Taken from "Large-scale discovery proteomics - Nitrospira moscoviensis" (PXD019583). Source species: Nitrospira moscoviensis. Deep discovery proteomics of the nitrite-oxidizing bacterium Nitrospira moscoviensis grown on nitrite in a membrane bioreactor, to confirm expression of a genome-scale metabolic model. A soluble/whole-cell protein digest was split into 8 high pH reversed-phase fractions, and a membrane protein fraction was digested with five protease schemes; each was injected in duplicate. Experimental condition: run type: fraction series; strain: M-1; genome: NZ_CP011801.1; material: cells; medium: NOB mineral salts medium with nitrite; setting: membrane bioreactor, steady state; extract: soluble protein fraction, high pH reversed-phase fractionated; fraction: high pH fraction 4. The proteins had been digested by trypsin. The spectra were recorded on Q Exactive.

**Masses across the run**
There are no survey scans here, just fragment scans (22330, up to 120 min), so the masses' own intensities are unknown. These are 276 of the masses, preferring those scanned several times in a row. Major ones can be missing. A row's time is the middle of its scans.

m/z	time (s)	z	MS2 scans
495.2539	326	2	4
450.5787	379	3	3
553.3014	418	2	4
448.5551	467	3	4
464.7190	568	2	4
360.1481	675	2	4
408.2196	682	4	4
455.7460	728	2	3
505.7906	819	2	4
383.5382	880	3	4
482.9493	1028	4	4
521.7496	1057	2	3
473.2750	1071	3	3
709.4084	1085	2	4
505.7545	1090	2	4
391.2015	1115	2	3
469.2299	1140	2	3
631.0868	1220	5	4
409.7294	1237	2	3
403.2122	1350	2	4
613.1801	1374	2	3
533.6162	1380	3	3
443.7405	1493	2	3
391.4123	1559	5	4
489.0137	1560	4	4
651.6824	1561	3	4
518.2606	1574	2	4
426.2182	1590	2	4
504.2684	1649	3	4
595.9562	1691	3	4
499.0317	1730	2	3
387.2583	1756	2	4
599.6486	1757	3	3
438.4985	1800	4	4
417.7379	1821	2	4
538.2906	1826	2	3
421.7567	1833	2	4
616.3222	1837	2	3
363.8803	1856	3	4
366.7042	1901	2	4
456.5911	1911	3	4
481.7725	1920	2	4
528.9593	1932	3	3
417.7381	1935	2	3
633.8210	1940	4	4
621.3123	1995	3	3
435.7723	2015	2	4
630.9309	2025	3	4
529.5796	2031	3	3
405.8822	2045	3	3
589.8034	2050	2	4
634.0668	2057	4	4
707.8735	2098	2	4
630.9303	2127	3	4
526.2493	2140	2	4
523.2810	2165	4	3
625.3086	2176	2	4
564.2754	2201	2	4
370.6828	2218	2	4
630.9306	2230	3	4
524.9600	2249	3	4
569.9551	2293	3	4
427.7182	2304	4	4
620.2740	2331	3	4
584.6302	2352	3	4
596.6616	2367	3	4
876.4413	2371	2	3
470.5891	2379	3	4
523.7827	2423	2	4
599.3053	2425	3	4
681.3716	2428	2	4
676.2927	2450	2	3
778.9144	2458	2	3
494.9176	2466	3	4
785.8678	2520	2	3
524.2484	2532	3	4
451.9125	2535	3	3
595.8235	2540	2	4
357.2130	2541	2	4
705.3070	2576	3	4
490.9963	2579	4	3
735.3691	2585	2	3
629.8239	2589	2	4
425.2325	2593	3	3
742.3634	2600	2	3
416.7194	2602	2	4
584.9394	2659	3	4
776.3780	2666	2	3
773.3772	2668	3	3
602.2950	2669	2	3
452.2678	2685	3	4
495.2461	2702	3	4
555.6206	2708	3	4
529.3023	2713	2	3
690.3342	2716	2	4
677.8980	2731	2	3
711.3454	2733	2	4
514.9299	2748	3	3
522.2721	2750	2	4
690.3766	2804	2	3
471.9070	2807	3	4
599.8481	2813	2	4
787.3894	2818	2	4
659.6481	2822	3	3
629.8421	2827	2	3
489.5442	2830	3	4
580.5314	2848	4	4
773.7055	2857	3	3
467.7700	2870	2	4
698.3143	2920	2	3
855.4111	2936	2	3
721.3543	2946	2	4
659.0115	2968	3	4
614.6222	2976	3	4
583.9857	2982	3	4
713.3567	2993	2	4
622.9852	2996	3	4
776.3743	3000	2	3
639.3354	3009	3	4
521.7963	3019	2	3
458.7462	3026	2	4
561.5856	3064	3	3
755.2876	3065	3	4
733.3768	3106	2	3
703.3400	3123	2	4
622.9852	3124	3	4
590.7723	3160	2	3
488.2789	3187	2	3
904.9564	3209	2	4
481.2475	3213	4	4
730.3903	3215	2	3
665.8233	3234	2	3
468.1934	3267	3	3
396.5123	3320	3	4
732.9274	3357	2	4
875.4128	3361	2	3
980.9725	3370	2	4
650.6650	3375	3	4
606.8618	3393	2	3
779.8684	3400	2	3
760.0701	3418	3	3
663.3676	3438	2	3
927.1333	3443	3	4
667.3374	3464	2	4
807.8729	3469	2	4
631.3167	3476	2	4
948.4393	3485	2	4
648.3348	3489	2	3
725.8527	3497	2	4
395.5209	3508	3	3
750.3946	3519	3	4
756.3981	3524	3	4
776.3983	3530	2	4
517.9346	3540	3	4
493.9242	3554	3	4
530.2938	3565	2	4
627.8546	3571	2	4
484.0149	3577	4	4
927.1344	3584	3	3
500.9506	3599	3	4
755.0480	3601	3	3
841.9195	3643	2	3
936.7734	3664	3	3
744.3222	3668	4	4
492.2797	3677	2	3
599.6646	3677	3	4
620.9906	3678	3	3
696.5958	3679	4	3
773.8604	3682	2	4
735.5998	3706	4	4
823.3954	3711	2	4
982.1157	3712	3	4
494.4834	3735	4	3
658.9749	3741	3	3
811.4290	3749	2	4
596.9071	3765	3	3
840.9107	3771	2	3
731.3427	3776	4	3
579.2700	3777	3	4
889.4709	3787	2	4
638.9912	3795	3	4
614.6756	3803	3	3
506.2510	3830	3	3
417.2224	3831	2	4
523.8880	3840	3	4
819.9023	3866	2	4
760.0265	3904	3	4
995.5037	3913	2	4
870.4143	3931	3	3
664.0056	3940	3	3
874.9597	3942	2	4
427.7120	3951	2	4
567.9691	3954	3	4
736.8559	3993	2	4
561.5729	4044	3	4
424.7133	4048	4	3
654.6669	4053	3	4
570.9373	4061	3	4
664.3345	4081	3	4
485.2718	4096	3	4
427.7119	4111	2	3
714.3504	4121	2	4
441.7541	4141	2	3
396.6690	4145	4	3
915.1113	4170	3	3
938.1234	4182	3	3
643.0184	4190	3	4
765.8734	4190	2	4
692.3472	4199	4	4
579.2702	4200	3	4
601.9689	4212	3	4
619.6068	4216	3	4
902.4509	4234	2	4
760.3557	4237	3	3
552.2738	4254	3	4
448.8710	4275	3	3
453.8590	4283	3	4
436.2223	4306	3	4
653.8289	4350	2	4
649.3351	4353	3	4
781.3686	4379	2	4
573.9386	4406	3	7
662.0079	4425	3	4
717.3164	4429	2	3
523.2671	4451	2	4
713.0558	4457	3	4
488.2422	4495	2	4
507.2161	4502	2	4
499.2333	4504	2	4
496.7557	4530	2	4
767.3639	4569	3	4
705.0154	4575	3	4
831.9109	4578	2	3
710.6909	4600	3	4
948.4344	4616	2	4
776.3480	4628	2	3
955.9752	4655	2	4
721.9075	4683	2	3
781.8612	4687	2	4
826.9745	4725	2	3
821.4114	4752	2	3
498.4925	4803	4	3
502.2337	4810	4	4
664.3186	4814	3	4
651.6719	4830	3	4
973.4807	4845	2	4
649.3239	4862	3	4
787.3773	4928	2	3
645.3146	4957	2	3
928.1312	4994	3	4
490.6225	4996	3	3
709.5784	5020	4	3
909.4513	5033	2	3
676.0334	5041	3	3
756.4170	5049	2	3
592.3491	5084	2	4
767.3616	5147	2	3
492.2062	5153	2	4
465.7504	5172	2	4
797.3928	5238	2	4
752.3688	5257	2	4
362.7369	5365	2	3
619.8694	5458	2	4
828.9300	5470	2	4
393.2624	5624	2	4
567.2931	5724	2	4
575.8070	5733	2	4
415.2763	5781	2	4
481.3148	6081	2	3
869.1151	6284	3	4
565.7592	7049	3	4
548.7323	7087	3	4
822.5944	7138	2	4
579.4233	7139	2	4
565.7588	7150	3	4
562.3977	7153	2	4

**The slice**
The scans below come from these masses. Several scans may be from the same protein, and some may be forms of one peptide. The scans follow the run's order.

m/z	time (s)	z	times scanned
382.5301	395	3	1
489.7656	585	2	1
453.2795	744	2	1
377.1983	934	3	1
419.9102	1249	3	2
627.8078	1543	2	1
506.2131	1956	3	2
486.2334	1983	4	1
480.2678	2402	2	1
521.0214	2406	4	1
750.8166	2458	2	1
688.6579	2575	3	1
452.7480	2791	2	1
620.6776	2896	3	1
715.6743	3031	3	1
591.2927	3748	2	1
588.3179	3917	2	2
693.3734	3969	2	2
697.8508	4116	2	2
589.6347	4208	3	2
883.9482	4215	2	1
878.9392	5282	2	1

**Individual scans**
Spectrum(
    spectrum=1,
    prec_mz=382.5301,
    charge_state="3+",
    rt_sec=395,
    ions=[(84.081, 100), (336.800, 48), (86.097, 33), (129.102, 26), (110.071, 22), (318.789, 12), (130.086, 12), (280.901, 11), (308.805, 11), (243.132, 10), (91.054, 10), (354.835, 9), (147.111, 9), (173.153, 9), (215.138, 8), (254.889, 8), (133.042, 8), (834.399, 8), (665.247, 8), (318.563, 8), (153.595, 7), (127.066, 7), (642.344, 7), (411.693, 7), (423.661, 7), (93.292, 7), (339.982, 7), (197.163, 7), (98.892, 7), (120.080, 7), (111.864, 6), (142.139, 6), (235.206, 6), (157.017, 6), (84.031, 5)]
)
Peak assignments: no assignments
Assignment: unassigned

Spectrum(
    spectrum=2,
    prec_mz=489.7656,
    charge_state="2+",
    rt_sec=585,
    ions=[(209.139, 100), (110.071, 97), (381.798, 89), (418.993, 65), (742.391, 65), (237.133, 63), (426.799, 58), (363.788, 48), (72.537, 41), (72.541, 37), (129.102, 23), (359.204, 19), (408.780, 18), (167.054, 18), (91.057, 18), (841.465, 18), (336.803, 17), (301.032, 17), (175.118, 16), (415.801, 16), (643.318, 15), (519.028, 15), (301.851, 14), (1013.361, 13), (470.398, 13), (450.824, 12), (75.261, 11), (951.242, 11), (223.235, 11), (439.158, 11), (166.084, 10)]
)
Peak assignments:
y1 +R	175.118
y3 +PS	359.204
y6 +VFH	742.391
y7 +V	841.465
b2 +HV	237.133
a2	209.139
imm H	110.071
Assignment: HVVFHPSR
Match probability: 0.99
Close rivals: none in contention
Source protein: Radical SAM (Modular protein) (NITMOv2_0404, A0A0K2G7C9)

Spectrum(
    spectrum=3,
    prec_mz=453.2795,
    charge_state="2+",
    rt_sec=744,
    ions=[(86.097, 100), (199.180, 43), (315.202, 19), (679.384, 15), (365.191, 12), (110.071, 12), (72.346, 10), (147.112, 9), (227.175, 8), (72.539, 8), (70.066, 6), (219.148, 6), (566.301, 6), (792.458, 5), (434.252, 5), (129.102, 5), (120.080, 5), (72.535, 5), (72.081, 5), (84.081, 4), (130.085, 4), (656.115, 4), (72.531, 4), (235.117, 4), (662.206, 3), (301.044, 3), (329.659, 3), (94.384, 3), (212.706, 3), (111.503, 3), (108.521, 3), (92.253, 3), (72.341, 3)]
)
Peak assignments:
y1 +K	147.112
y3 +PA	315.202
y5 +NH	566.301
y6 +L	679.384
b2 +LI	227.175
y1-H2O	129.102
y1-NH3	130.085
y4-H2O	434.252
a2	199.180
internal HP	235.117
internal LNH	365.191
imm P	70.066
imm K-NH3	84.081
imm L/I	86.097
imm H	110.071
Assignment: LILNHPAK
Match probability: 0.99
Close rivals: none in contention
Source protein: Uncharacterized protein (NITMOv2_3612, A0A0K2GGP3)

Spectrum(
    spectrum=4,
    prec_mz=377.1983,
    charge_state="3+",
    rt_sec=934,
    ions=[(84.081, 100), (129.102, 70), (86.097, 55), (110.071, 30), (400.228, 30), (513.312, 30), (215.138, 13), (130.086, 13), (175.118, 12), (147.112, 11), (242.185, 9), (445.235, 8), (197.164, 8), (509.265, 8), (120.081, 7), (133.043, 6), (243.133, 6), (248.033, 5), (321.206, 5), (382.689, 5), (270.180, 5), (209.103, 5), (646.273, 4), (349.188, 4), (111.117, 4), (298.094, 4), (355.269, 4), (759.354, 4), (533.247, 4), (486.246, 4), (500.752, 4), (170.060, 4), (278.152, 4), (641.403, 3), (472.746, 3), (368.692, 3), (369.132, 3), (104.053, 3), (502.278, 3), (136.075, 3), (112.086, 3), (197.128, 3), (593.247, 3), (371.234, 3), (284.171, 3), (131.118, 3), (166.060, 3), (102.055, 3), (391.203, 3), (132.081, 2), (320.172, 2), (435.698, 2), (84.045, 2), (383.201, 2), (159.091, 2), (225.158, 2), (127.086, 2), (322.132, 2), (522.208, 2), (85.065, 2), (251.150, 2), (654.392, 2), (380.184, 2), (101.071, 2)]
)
Peak assignments:
y1 +K	147.112
y2 +M	278.152
y3 +A	349.188
y4 +H	486.246
y5 +C[Carbamidomethyl]	646.273
y6 +I	759.354
y6(2+)	380.184
b2 +KL	242.185
b6(2+)	391.203
y1-H2O	129.102
y1-NH3	130.086
y7-H2O(2+)	435.698
b2-NH3	225.158
b6-NH3(2+)	382.689
internal C[Carbamidomethyl]HA	369.132
imm E-H2O	84.045
imm K-NH3	84.081
imm L/I	86.097
imm E	102.055
imm M	104.053
imm H	110.071
imm C(cam)	133.043
Assignment: KLEIC[Carbamidomethyl]HAMK
Match probability: 0.99
Close rivals: none in contention
Source protein: Uncharacterized protein (NITMOv2_2092, A0A0K2GCD0)

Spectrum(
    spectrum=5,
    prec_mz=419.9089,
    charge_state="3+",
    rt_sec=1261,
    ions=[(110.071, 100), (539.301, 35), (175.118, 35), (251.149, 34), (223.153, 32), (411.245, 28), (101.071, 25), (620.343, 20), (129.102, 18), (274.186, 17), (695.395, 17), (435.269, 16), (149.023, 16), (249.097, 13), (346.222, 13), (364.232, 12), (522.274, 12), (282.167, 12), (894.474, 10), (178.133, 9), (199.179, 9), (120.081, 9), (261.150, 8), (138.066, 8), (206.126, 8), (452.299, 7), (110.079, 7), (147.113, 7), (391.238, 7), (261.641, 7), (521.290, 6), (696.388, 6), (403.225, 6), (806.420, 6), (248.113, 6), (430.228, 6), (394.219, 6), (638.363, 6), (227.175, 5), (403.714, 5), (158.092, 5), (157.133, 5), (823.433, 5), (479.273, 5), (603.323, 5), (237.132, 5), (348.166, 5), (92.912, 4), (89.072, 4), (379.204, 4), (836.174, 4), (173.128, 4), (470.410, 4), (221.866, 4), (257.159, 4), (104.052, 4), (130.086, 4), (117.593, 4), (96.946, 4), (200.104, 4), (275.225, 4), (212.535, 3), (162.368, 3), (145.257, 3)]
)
Peak assignments:
y1 +R	175.118
y2 +V	274.186
y3 +H	411.245
y3(2+)	206.126
y4 +Q	539.301
y5 +V	638.363
y6 +G	695.395
b2 +HL	251.149
b3 +I	364.232
b4 +A	435.269
b5(2+) +Q	282.167
b6 +G	620.343
y1-NH3	158.092
y2-NH3	257.159
y3-NH3	394.219
y4-H2O	521.290
y4-NH3	522.274
y4-NH3(2+)	261.641
y7-NH3	806.420
y7-NH3(2+)	403.714
b3-H2O	346.222
b6-NH3	603.323
a2	223.153
internal LI-CO	199.179
internal AQ	200.104
internal LI	227.175
internal HV	237.132
imm Q	101.071
imm H	110.071
Assignment: HLIAQGVQHVR
Match probability: 0.99
Close rivals: none in contention
Source protein: Glutamyl-tRNA reductase (hemA, A0A0K2GC53)

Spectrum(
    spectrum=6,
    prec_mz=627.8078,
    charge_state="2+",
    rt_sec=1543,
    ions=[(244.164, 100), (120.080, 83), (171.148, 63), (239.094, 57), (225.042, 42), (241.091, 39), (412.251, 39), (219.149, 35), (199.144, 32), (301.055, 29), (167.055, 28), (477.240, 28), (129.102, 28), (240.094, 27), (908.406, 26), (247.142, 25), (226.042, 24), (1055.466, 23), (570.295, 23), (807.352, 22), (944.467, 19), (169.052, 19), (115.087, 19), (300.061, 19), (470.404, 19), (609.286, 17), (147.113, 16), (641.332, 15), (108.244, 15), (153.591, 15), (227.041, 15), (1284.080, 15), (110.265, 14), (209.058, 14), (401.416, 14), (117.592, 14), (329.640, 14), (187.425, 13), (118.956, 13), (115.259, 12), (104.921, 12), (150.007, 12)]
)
Peak assignments:
y5	477.240
y9	807.352
y10 +T	908.406
y11 +F	1055.466
b2 +VV	199.144
a2	171.148
imm F	120.080
Assignment: VVFTGTGDGGTSR as its M+1 isotope
Match probability: 0.80
Close rivals: another sequence or form (0.20)
Source protein: 2-oxoisovalerate dehydrogenase, alpha subunit (TPP-binding module) (bkdAA, A0A0K2G7D8), if the peptide is right

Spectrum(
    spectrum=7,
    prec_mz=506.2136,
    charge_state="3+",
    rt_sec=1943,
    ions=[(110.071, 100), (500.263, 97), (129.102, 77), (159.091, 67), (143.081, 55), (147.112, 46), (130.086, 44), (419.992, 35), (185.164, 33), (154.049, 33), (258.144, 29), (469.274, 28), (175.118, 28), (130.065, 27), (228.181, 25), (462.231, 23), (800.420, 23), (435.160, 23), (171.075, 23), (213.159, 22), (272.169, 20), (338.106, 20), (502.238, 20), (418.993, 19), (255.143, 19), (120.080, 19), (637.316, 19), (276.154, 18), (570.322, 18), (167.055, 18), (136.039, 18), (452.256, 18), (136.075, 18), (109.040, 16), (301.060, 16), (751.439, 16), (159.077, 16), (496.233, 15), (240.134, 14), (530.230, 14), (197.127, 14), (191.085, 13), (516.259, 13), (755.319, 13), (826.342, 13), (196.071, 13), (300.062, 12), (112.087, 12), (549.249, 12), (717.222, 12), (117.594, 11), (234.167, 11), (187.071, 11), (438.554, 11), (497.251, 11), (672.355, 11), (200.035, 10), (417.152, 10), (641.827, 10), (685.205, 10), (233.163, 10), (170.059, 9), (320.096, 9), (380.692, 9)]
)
Peak assignments:
y1 +R	175.118
y2 +P	272.169
y4 +PM	500.263
y5 +H	637.316
y2-NH3	255.143
b2-CH4SO	171.075
imm H	110.071
imm R-NH3	112.087
imm W	159.091
Assignment: SM[Oxidation]DAGDTWHPMPR
Match probability: 0.85
Close rivals: another sequence or form (0.15)
Source protein: Sortilin N-terminal domain-containing protein (NITMOv2_0612, A0A0K2G7W5)

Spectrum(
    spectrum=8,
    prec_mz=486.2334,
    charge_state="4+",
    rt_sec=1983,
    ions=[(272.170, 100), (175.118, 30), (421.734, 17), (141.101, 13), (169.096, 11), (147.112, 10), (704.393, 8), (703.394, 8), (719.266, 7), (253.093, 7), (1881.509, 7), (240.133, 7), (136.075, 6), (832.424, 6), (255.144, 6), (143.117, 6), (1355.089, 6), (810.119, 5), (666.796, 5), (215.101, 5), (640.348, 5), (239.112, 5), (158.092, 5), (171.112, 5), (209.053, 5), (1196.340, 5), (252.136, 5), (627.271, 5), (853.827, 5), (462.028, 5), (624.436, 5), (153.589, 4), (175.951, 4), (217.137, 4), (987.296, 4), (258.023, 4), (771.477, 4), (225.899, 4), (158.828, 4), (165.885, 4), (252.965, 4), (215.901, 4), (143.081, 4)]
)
Peak assignments: no assignments
Assignment: unknown

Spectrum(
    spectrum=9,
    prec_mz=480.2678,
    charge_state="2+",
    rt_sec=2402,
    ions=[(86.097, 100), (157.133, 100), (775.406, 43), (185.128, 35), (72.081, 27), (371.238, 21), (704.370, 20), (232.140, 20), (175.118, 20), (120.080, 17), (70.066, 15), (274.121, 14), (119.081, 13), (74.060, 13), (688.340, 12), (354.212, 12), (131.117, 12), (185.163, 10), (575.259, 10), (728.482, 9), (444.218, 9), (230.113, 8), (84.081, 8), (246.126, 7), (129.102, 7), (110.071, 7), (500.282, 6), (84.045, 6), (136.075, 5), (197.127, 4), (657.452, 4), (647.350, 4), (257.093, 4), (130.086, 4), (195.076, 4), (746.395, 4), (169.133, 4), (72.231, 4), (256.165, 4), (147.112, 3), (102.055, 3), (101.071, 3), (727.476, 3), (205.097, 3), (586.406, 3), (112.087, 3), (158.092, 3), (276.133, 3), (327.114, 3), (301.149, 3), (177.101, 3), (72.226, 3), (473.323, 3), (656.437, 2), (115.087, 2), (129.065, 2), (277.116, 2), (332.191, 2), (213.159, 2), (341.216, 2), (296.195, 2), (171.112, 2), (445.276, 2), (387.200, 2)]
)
Peak assignments:
y1 +R	175.118
y3 +PV	371.238
y4 +E	500.282
y5 +F	647.350
y6 +G	704.370
y7 +A	775.406
b2 +AI	185.128
b3 +A	256.165
y1-NH3	158.092
y3-NH3	354.212
a2	157.133
internal AG-CO	101.071
internal AG	129.065
internal PV-CO	169.133
internal GF-CO	177.101
internal PV	197.127
internal GF	205.097
internal AGF	276.133
internal FE	277.116
imm P	70.066
imm V	72.081
imm E-H2O	84.045
imm L/I	86.097
imm E	102.055
imm R-NH3	112.087
imm F	120.080
Assignment: AIAGFEPVR
Match probability: 0.99
Close rivals: none in contention
Source protein: Spermidine/putrescine import ATP-binding protein PotA (potA, A0A0K2G9S3)

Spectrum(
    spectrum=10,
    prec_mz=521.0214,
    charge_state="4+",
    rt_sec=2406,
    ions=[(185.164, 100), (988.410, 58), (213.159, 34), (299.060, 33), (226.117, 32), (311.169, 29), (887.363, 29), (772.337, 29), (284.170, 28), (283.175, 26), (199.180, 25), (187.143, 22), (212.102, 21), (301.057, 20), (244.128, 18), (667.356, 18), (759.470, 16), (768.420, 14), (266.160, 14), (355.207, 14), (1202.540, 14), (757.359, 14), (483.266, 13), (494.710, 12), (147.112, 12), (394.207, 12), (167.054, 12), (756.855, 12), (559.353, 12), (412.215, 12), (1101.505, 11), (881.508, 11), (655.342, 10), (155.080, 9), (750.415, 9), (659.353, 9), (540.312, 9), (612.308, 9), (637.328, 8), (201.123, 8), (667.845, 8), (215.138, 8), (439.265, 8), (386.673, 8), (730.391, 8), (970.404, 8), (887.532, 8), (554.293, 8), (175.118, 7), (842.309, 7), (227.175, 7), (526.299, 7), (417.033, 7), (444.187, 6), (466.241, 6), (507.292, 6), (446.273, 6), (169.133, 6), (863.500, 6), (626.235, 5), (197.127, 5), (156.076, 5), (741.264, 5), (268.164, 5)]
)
Peak assignments:
y1 +K	147.112
y2 +H	284.170
y3 +A	355.207
y4 +Q	483.266
y5 +E	612.308
y6 +C[Carbamidomethyl]	772.337
y6(2+)	386.673
y7 +D	887.363
y7(2+)	444.187
y8 +T	988.410
y8(2+)	494.710
y10 +TI	1202.540
y14(2+)	756.855
b2 +VL	213.159
y2-H2O	266.160
y4-NH3	466.241
y8-H2O	970.404
a2	185.164
internal PG	155.080
internal TI-CO	187.143
internal TI-H2O	197.127
internal LI-CO	199.180
internal VT	201.123
internal PGG	212.102
internal TI	215.138
internal LI	227.175
internal DK	244.128
internal KPG	283.175
internal PGGV	311.169
internal PGGVT	412.215
y14(2+) isotope	757.359
Assignment: VLIDKPGGVTITDC[Carbamidomethyl]EQAHK
Match probability: 0.99
Close rivals: none in contention
Source protein: Ribosome maturation factor RimP (yhbC, A0A0K2GJ05)

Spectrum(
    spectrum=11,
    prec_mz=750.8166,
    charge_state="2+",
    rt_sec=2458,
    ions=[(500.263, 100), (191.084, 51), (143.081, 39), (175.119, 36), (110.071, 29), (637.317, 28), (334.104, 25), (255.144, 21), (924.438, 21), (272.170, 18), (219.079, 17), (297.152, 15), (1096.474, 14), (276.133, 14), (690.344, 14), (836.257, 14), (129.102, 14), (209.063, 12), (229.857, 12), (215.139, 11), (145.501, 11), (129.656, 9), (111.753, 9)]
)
Against scan 7, this peptide measures about 16.00 Da lighter. Recurring here: that scan's y1, y2, y4 and y5.
Peak assignments:
y1 +R	175.119
y2 +P	272.170
y4 +PM	500.263
y5 +H	637.317
y7 +TW	924.438
y9 +GD	1096.474
b2 +SM	219.079
b3 +D	334.104
y2-NH3	255.144
a2	191.084
imm H	110.071
Assignment: SMDAGDTWHPMPR
Match probability: 0.99
Close rivals: none in contention
Source protein: Sortilin N-terminal domain-containing protein (NITMOv2_0612, A0A0K2G7W5)

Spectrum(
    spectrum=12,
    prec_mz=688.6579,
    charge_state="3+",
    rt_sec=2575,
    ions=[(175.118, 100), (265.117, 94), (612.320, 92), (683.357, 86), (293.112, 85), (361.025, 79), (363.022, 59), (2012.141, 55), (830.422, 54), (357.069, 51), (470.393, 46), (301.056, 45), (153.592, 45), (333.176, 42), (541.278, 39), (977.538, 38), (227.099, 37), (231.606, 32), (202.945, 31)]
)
Peak assignments:
y1 +R	175.118
y5	541.278
y6 +A	612.320
y7 +A	683.357
y8 +F	830.422
b2 +YE	293.112
y7-H2O(2+)	333.176
a2	265.117
Assignment: YEVTNHQYAQFAAATGHR
Match probability: 0.90
Close rivals: none in contention
Source protein: Sulfatase-modifying factor enzyme-like domain-containing protein (NITMOv2_3646, A0A0K2GGF1)

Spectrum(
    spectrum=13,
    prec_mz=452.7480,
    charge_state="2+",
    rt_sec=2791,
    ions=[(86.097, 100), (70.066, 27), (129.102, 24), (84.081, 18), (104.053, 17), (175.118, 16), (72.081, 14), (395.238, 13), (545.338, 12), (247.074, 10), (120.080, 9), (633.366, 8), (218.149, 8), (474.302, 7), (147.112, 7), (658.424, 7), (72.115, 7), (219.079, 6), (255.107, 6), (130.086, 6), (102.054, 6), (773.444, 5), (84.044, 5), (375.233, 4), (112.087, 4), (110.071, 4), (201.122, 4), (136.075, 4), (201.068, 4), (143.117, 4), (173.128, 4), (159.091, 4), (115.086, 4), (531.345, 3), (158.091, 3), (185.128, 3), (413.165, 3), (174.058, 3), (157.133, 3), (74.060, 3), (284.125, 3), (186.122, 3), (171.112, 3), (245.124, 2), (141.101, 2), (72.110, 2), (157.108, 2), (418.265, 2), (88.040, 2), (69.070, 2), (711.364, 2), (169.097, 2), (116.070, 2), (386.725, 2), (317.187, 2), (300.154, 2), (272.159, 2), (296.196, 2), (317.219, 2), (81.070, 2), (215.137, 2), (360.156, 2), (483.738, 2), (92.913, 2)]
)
Peak assignments:
y1 +R	175.118
y3 +IS	375.233
y4 +V	474.302
y5 +A	545.338
y6 +L	658.424
y7 +D	773.444
b2 +MD	247.074
b3 +L	360.156
y1-H2O	157.108
y1-NH3	158.091
y2-NH3	245.124
a2	219.079
internal LA-CO	157.133
internal IS-CO	173.128
internal LA	185.128
internal IS	201.122
internal DLA	300.154
imm V	72.081
imm L/I	86.097
imm D	88.040
imm M	104.053
imm R-NH3	112.087
Assignment: MDLAVISR
Match probability: 0.99
Close rivals: none in contention
Source protein: 2-oxoisovalerate dehydrogenase, alpha subunit (TPP-binding module) (bkdAA, A0A0K2G7D8)
Probably co-isolated: LGKPADEILTVAK, 3+, precursor 452.27. Ions: y1 147.112, b2 171.112, y2 218.149, y3 317.219, y4 418.265, y5 531.345, b7 711.364

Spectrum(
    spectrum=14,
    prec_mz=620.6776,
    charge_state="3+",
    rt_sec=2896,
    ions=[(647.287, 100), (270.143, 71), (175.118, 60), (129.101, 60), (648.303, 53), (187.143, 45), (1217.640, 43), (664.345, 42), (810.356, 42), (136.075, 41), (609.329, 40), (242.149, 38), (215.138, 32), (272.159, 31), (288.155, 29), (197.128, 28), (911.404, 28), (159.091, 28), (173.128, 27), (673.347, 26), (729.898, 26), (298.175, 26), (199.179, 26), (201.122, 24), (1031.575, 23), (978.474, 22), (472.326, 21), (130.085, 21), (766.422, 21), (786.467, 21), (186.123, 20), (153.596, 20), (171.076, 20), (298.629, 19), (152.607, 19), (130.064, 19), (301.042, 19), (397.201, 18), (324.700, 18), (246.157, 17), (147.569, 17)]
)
Peak assignments:
y1 +R	175.118
y2 +A	246.157
y4 +LI	472.326
y10	1031.575
y12 +GE	1217.640
y12(2+)	609.329
y13(2+) +Q	673.347
y14(2+) +L	729.898
b3 +STV	288.155
y13-H2O(2+)	664.345
b2-H2O	171.076
b3-H2O	270.143
Assignment: STVLLQGESGTGKELIAR as its M+1 isotope
Match probability: 0.90
Close rivals: none in contention
Source protein: Acetoacetate metabolism regulatory protein AtoC (atoC, A0A0K2G9H9)

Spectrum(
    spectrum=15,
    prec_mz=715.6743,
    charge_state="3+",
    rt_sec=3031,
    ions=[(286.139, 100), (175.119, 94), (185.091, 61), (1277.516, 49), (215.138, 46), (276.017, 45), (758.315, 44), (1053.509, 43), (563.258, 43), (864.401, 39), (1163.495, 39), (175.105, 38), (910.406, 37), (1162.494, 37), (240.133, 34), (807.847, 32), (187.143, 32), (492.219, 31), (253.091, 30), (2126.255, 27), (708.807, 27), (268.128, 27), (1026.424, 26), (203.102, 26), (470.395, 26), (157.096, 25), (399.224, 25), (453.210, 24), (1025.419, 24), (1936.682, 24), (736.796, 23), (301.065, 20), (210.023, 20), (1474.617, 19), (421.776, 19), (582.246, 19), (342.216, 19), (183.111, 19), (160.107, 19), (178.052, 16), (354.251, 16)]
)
Peak assignments:
y1 +R	175.119
y4 +MAD	492.219
y5 +A	563.258
y8 +EAF	910.406
y9 +D	1025.419
y10 +H	1162.494
y11 +D	1277.516
y13(2+) +TH	758.315
y14(2+) +V	807.847
y15(2+) +L	864.401
b2 +TT	203.102
b2-H2O	185.091
b3-H2O	286.139
b4-H2O	399.224
a2	175.105
internal TI-CO	187.143
internal TI	215.138
internal HD	253.091
internal VTHD	453.210
y9 isotope	1026.424
y10 isotope	1163.495
Assignment: TTTILVTHDHDEAFAMADR as its M+1 isotope
Match probability: 0.99
Close rivals: none in contention
Source protein: Spermidine/putrescine import ATP-binding protein PotA (potA, A0A0K2G9S3)

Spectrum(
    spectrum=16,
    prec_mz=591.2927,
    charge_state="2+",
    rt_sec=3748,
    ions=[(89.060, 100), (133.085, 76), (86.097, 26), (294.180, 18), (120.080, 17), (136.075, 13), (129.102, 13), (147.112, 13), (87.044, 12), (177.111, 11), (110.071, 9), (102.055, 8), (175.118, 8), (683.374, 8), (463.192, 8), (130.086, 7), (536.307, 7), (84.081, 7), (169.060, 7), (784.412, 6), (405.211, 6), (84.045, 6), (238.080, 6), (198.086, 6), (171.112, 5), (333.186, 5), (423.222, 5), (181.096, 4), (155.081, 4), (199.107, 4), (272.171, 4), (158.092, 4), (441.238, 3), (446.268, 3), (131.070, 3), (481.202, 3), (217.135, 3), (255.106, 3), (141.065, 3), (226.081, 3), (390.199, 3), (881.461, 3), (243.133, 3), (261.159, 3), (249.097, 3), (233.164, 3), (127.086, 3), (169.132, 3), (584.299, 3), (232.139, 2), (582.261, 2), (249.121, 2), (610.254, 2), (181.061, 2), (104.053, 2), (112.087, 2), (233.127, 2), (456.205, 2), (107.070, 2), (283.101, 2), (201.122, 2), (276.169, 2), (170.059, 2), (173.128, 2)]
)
Peak assignments:
y1 +K	147.112
y2 +F	294.180
y3 +E	423.222
y4 +L	536.307
y5 +F	683.374
y6 +T	784.412
y7 +P	881.461
y7(2+)	441.238
y1-H2O	129.102
y1-NH3	130.086
y2-H2O	276.169
y3-H2O	405.211
y5-H2O(2+)	333.186
b2-H2O	169.060
b3-H2O	226.081
b4-H2O	283.101
b6-H2O	481.202
a1	102.055
internal FLE	390.199
imm E-H2O	84.045
imm K-NH3	84.081
imm L/I	86.097
imm F	120.080
Assignment: EGGGPTFLEFK
Match probability: 0.99
Close rivals: none in contention
Source protein: 2-oxoisovalerate dehydrogenase, alpha subunit (TPP-binding module) (bkdAA, A0A0K2G7D8)

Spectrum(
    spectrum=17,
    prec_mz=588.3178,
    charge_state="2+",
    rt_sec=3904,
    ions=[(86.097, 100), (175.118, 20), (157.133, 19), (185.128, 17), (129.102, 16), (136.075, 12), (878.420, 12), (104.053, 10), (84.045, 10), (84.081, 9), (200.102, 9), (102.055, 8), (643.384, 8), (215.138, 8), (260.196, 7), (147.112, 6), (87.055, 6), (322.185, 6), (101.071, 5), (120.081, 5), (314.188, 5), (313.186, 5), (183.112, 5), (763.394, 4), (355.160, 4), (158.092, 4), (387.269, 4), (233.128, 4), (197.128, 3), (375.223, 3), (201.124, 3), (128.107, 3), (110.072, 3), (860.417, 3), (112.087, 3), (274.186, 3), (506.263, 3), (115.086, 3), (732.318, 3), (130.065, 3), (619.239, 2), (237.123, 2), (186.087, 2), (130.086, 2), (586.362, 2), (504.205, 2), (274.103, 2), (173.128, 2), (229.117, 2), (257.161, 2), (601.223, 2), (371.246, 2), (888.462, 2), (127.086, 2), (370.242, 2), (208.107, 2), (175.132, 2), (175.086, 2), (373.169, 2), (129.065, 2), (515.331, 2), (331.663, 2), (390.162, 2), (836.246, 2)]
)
Peak assignments:
y1 +K	147.112
y2 +L	260.196
y3 +D	375.223
y4 +M	506.263
y7 +GTV	763.394
y8 +D	878.420
b2 +LA	185.128
y1-H2O	129.102
y1-NH3	130.086
y8-H2O	860.417
a2	157.133
internal TV-CO	173.128
internal TV-H2O	183.112
internal TV	201.124
internal ID	229.117
internal DGT	274.103
internal DGTV	373.169
imm K-NH3	84.081
imm L/I	86.097
imm M	104.053
Assignment: LAIDGTVMDLK
Match probability: 0.99
Close rivals: none in contention
Source protein: Uncharacterized protein (NITMOv2_2092, A0A0K2GCD0)

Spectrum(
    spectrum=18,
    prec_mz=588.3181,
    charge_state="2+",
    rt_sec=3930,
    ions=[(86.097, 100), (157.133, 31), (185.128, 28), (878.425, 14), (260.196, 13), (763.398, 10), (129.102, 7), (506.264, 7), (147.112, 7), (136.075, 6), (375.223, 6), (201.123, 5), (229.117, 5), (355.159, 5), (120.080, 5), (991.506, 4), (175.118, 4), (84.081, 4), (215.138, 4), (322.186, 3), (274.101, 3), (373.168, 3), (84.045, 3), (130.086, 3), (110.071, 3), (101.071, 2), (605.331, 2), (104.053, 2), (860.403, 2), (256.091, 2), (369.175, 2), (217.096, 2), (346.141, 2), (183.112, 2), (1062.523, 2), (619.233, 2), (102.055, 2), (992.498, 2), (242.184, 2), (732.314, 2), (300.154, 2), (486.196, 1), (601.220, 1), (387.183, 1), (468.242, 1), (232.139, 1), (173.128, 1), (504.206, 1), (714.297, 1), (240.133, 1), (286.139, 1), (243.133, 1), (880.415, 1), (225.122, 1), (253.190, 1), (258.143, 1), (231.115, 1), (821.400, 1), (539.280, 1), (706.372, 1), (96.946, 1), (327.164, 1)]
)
Same precursor as scan 17 and at about the same time. Shared peaks include that scan's b2, y1, y2, y3, y4, y7 and y8.
Peak assignments:
y1 +K	147.112
y2 +L	260.196
y3 +D	375.223
y4 +M	506.264
y5 +V	605.331
y6 +T	706.372
y7 +G	763.398
y8 +D	878.425
y9 +I	991.506
b2 +LA	185.128
y1-H2O	129.102
y1-NH3	130.086
y2-H2O	242.184
a2	157.133
internal TV-CO	173.128
internal TV-H2O	183.112
internal TV	201.123
internal ID	229.117
internal VM	231.115
internal GTV-H2O	240.133
internal DGT-H2O	256.091
internal GTV	258.143
internal DGT	274.101
internal IDG	286.139
internal AID	300.154
internal VMD	346.141
internal DGTV	373.168
internal IDGT	387.183
imm K-NH3	84.081
imm L/I	86.097
imm M	104.053
Assignment: LAIDGTVMDLK
Match probability: 0.99
Close rivals: none in contention
Source protein: Uncharacterized protein (NITMOv2_2092, A0A0K2GCD0)

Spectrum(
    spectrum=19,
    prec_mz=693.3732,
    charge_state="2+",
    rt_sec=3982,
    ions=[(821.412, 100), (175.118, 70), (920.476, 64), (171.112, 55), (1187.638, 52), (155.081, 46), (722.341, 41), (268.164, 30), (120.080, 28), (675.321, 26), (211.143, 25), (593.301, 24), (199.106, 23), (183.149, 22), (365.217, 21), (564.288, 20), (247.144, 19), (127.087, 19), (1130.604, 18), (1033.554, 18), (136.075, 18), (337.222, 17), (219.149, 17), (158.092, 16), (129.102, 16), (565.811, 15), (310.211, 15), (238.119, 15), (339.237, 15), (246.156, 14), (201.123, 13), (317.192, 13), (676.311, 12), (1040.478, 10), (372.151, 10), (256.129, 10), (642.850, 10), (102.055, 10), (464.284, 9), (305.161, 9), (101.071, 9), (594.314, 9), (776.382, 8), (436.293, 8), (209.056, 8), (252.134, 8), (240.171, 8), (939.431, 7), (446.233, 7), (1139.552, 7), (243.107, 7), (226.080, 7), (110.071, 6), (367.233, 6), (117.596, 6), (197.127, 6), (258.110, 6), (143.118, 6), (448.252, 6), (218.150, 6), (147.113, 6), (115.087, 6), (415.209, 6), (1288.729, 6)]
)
Peak assignments:
y1 +R	175.118
y2 +A	246.156
y3 +A	317.192
y4 +E	446.233
y5 +F	593.301
y6 +E	722.341
y7 +V	821.412
y8 +V	920.476
y9 +L	1033.554
y10 +P	1130.604
y10(2+)	565.811
y11 +G	1187.638
y11(2+)	594.314
y12(2+) +P	642.850
b2 +TP	199.106
b3 +G	256.129
y1-NH3	158.092
b3-H2O	238.119
b5-H2O	448.252
a2	171.112
internal PG-CO	127.087
internal PG	155.081
internal PL-CO	183.149
internal PL	211.143
internal PGP	252.134
internal GPL	268.164
internal PLV	310.211
internal PGPL	365.217
internal GPLV	367.233
internal PGPLV	464.284
imm E	102.055
imm F	120.080
Assignment: TPGPLVVEFEAAR
Match probability: 0.99
Close rivals: none in contention
Source protein: Rhodanese domain-containing protein (NITMOv2_1005, A0A0K2GA36)

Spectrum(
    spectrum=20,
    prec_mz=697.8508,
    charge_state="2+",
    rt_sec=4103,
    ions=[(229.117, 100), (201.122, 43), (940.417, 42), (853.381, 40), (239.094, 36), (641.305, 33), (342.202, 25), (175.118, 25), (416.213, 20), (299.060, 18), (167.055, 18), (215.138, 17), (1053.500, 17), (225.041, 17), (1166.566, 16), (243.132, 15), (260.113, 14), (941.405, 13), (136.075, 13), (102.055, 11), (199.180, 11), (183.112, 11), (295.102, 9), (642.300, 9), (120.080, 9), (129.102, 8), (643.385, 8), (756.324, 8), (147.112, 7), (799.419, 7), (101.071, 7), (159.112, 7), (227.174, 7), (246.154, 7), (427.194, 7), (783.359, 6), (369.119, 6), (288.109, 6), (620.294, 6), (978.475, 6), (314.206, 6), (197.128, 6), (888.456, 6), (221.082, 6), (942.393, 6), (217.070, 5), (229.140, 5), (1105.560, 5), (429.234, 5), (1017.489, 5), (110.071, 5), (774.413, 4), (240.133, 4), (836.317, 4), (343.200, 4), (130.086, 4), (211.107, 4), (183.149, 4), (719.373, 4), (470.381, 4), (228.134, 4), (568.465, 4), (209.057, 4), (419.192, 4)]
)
Peak assignments:
y1 +R	175.118
y5	641.305
y6 +D	756.324
y7 +P	853.381
y7(2+)	427.194
y8 +S	940.417
y9 +L	1053.500
y10 +L	1166.566
b2 +VE	229.117
b3 +L	342.202
b2-H2O	211.107
a2	201.122
a3	314.206
internal LL-CO	199.180
internal EL-CO	215.138
internal LL	227.174
internal EL	243.132
imm E	102.055
imm Y	136.075
Assignment: VELLSPDAYMTR
Match probability: 0.99
Close rivals: none in contention
Source protein: Radical SAM (Modular protein) (NITMOv2_0404, A0A0K2G7C9)

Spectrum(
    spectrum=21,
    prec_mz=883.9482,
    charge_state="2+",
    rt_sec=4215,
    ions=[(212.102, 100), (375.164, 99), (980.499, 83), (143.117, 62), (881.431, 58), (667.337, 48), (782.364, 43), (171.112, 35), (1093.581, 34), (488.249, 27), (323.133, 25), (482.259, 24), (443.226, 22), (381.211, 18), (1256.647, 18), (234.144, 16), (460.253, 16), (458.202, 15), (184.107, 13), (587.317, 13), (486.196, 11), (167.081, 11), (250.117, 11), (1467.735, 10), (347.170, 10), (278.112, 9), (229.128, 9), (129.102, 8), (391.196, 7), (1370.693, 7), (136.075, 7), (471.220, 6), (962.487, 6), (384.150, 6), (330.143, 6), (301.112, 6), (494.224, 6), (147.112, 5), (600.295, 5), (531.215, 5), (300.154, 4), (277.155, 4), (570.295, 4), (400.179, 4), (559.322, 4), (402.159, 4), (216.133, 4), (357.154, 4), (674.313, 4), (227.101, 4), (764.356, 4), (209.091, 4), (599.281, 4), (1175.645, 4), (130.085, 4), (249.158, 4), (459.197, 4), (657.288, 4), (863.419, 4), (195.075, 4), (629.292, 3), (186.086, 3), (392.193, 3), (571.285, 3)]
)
Peak assignments:
y1 +K	147.112
y2 +S	234.144
y3 +F	381.211
y4 +T	482.259
y6 +GQ	667.337
y7 +D	782.364
y8 +V	881.431
y9 +V	980.499
y10 +I	1093.581
y11 +Y	1256.647
y12 +N	1370.693
y13 +P	1467.735
b2 +GL	171.112
b3 +E	300.154
b6 +PNY	674.313
y1-H2O	129.102
y1-NH3	130.085
y2-H2O	216.133
y7-H2O	764.356
y8-H2O	863.419
y9-H2O	962.487
b5-NH3	494.224
b6-NH3	657.288
a2	143.117
internal PN-CO	184.107
internal GQ	186.086
internal EP-H2O	209.091
internal PN	212.102
internal EP	227.101
internal YI-CO	249.158
internal NY-CO	250.117
internal YI	277.155
internal NY	278.112
internal DGQ	301.112
internal PNY	375.164
internal NYI	391.196
internal VDGQ	400.179
internal DGQT	402.159
internal PNYI	488.249
internal PNYIV	587.317
imm Y	136.075
Assignment: GLEPNYIVVDGQTFSK
Match probability: 0.99
Close rivals: none in contention
Source protein: Uncharacterized protein (NITMOv2_3612, A0A0K2GGP3)

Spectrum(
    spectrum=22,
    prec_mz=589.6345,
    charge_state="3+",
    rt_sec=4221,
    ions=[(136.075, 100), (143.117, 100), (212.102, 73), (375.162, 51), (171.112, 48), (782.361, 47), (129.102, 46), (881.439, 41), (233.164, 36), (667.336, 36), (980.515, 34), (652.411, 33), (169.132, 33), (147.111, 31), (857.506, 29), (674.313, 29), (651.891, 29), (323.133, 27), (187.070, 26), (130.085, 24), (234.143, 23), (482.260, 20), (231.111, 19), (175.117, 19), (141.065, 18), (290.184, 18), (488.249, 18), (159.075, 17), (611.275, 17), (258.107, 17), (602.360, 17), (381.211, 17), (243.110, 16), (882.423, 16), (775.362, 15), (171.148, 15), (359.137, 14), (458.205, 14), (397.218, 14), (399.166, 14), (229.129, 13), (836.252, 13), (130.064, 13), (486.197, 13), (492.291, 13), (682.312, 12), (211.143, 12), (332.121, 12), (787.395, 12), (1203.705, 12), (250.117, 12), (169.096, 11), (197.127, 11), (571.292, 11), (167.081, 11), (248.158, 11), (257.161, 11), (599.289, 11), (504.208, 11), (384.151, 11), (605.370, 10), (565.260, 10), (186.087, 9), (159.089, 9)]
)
Same neutral mass as scan 21, in a different charge state and at about the same time. Shared peaks include scan 21's y1, y2, y3, y4, y6, y7, y8 and y9.
Peak assignments:
y1 +K	147.111
y2 +S	234.143
y3 +F	381.211
y4 +T	482.260
y6 +GQ	667.336
y7 +D	782.361
y8 +V	881.439
y9 +V	980.515
b2 +GL	171.112
b6	674.313
b7 +I	787.395
y1-H2O	129.102
y1-NH3	130.085
a2	143.117
internal PNY	375.162
internal PNYI	488.249
internal EPNY	504.208
imm Y	136.075
Assignment: GLEPNYIVVDGQTFSK
Match probability: 0.99
Close rivals: none in contention
Source protein: Uncharacterized protein (NITMOv2_3612, A0A0K2GGP3)

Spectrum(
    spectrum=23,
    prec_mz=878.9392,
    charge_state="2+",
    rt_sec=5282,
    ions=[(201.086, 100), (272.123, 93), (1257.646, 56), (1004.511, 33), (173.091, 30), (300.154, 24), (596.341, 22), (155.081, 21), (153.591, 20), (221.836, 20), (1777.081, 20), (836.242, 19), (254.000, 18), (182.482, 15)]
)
Peak assignments:
y8	1004.511
y11 +PGV	1257.646
b2 +AE	201.086
b3 +A	272.123
a2	173.091
internal PG	155.081
internal ALD	300.154
Assignment: AEALDPGVILDQMEQK
Match probability: 0.90
Close rivals: none in contention
Source protein: J domain-containing protein (NITMOv2_1030, A0A0K2G918)

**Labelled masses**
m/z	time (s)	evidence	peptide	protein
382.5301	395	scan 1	no label	-
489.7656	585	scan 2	HVVFHPSR	Radical SAM (Modular protein) (A0A0K2G7C9)
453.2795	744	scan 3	LILNHPAK	Uncharacterized protein (A0A0K2GGP3)
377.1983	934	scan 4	KLEIC[Carbamidomethyl]HAMK	Uncharacterized protein (A0A0K2GCD0)
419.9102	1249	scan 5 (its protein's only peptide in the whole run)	HLIAQGVQHVR	hemA (rests on one peptide)
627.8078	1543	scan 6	VVFTGTGDGGTSR as its M+1 isotope (uncertain)	bkdAA, if the peptide is right
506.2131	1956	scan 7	SM[Oxidation]DAGDTWHPMPR	Sortilin N-terminal domain-containing protein (A0A0K2G7W5)
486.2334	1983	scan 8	no label	-
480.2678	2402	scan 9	AIAGFEPVR	potA
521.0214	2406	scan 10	VLIDKPGGVTITDC[Carbamidomethyl]EQAHK	yhbC
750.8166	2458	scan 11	SMDAGDTWHPMPR	Sortilin N-terminal domain-containing protein (A0A0K2G7W5)
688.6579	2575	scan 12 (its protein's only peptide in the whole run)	YEVTNHQYAQFAAATGHR	Sulfatase-modifying factor enzyme-like domain-containing protein (A0A0K2GGF1) (rests on one peptide)
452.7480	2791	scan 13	MDLAVISR	bkdAA
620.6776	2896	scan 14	STVLLQGESGTGKELIAR as its M+1 isotope	atoC
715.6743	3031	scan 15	TTTILVTHDHDEAFAMADR as its M+1 isotope	potA
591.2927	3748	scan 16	EGGGPTFLEFK	bkdAA
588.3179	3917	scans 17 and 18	LAIDGTVMDLK	Uncharacterized protein (A0A0K2GCD0)
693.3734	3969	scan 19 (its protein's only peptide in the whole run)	TPGPLVVEFEAAR	Rhodanese domain-containing protein (A0A0K2GA36) (rests on one peptide)
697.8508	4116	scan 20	VELLSPDAYMTR	Radical SAM (Modular protein) (A0A0K2G7C9)
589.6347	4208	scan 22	GLEPNYIVVDGQTFSK	Uncharacterized protein (A0A0K2GGP3)
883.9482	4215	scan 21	GLEPNYIVVDGQTFSK	Uncharacterized protein (A0A0K2GGP3)
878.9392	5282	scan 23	AEALDPGVILDQMEQK	J domain-containing protein (A0A0K2G918)

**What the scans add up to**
- Scans 2 and 20: 2 peptides of Radical SAM (Modular protein) (NITMOv2_0404, A0A0K2G7C9). These scans cover residues 172-183 and 420-427 of its 637 residues.
- Scans 3, 21 and 22: 2 peptides of Uncharacterized protein (NITMOv2_3612, A0A0K2GGP3). These scans cover residues 2-17 and 56-63 of its 84 residues.
- Scans 4, 17 and 18: 2 peptides of Uncharacterized protein (NITMOv2_2092, A0A0K2GCD0). These scans cover residues 48-58 and 73-81 of its 128 residues.
- Scans 9 and 15: 2 peptides of Spermidine/putrescine import ATP-binding protein PotA (potA, A0A0K2G9S3). These scans cover residues 75-83 and 214-232 of its 374 residues.
- Scans 13 and 16: 2 peptides of 2-oxoisovalerate dehydrogenase, alpha subunit (TPP-binding module) (bkdAA, A0A0K2G7D8). These scans cover residues 1-8 and 233-243 of its 332 residues. Scan 6 may belong here too.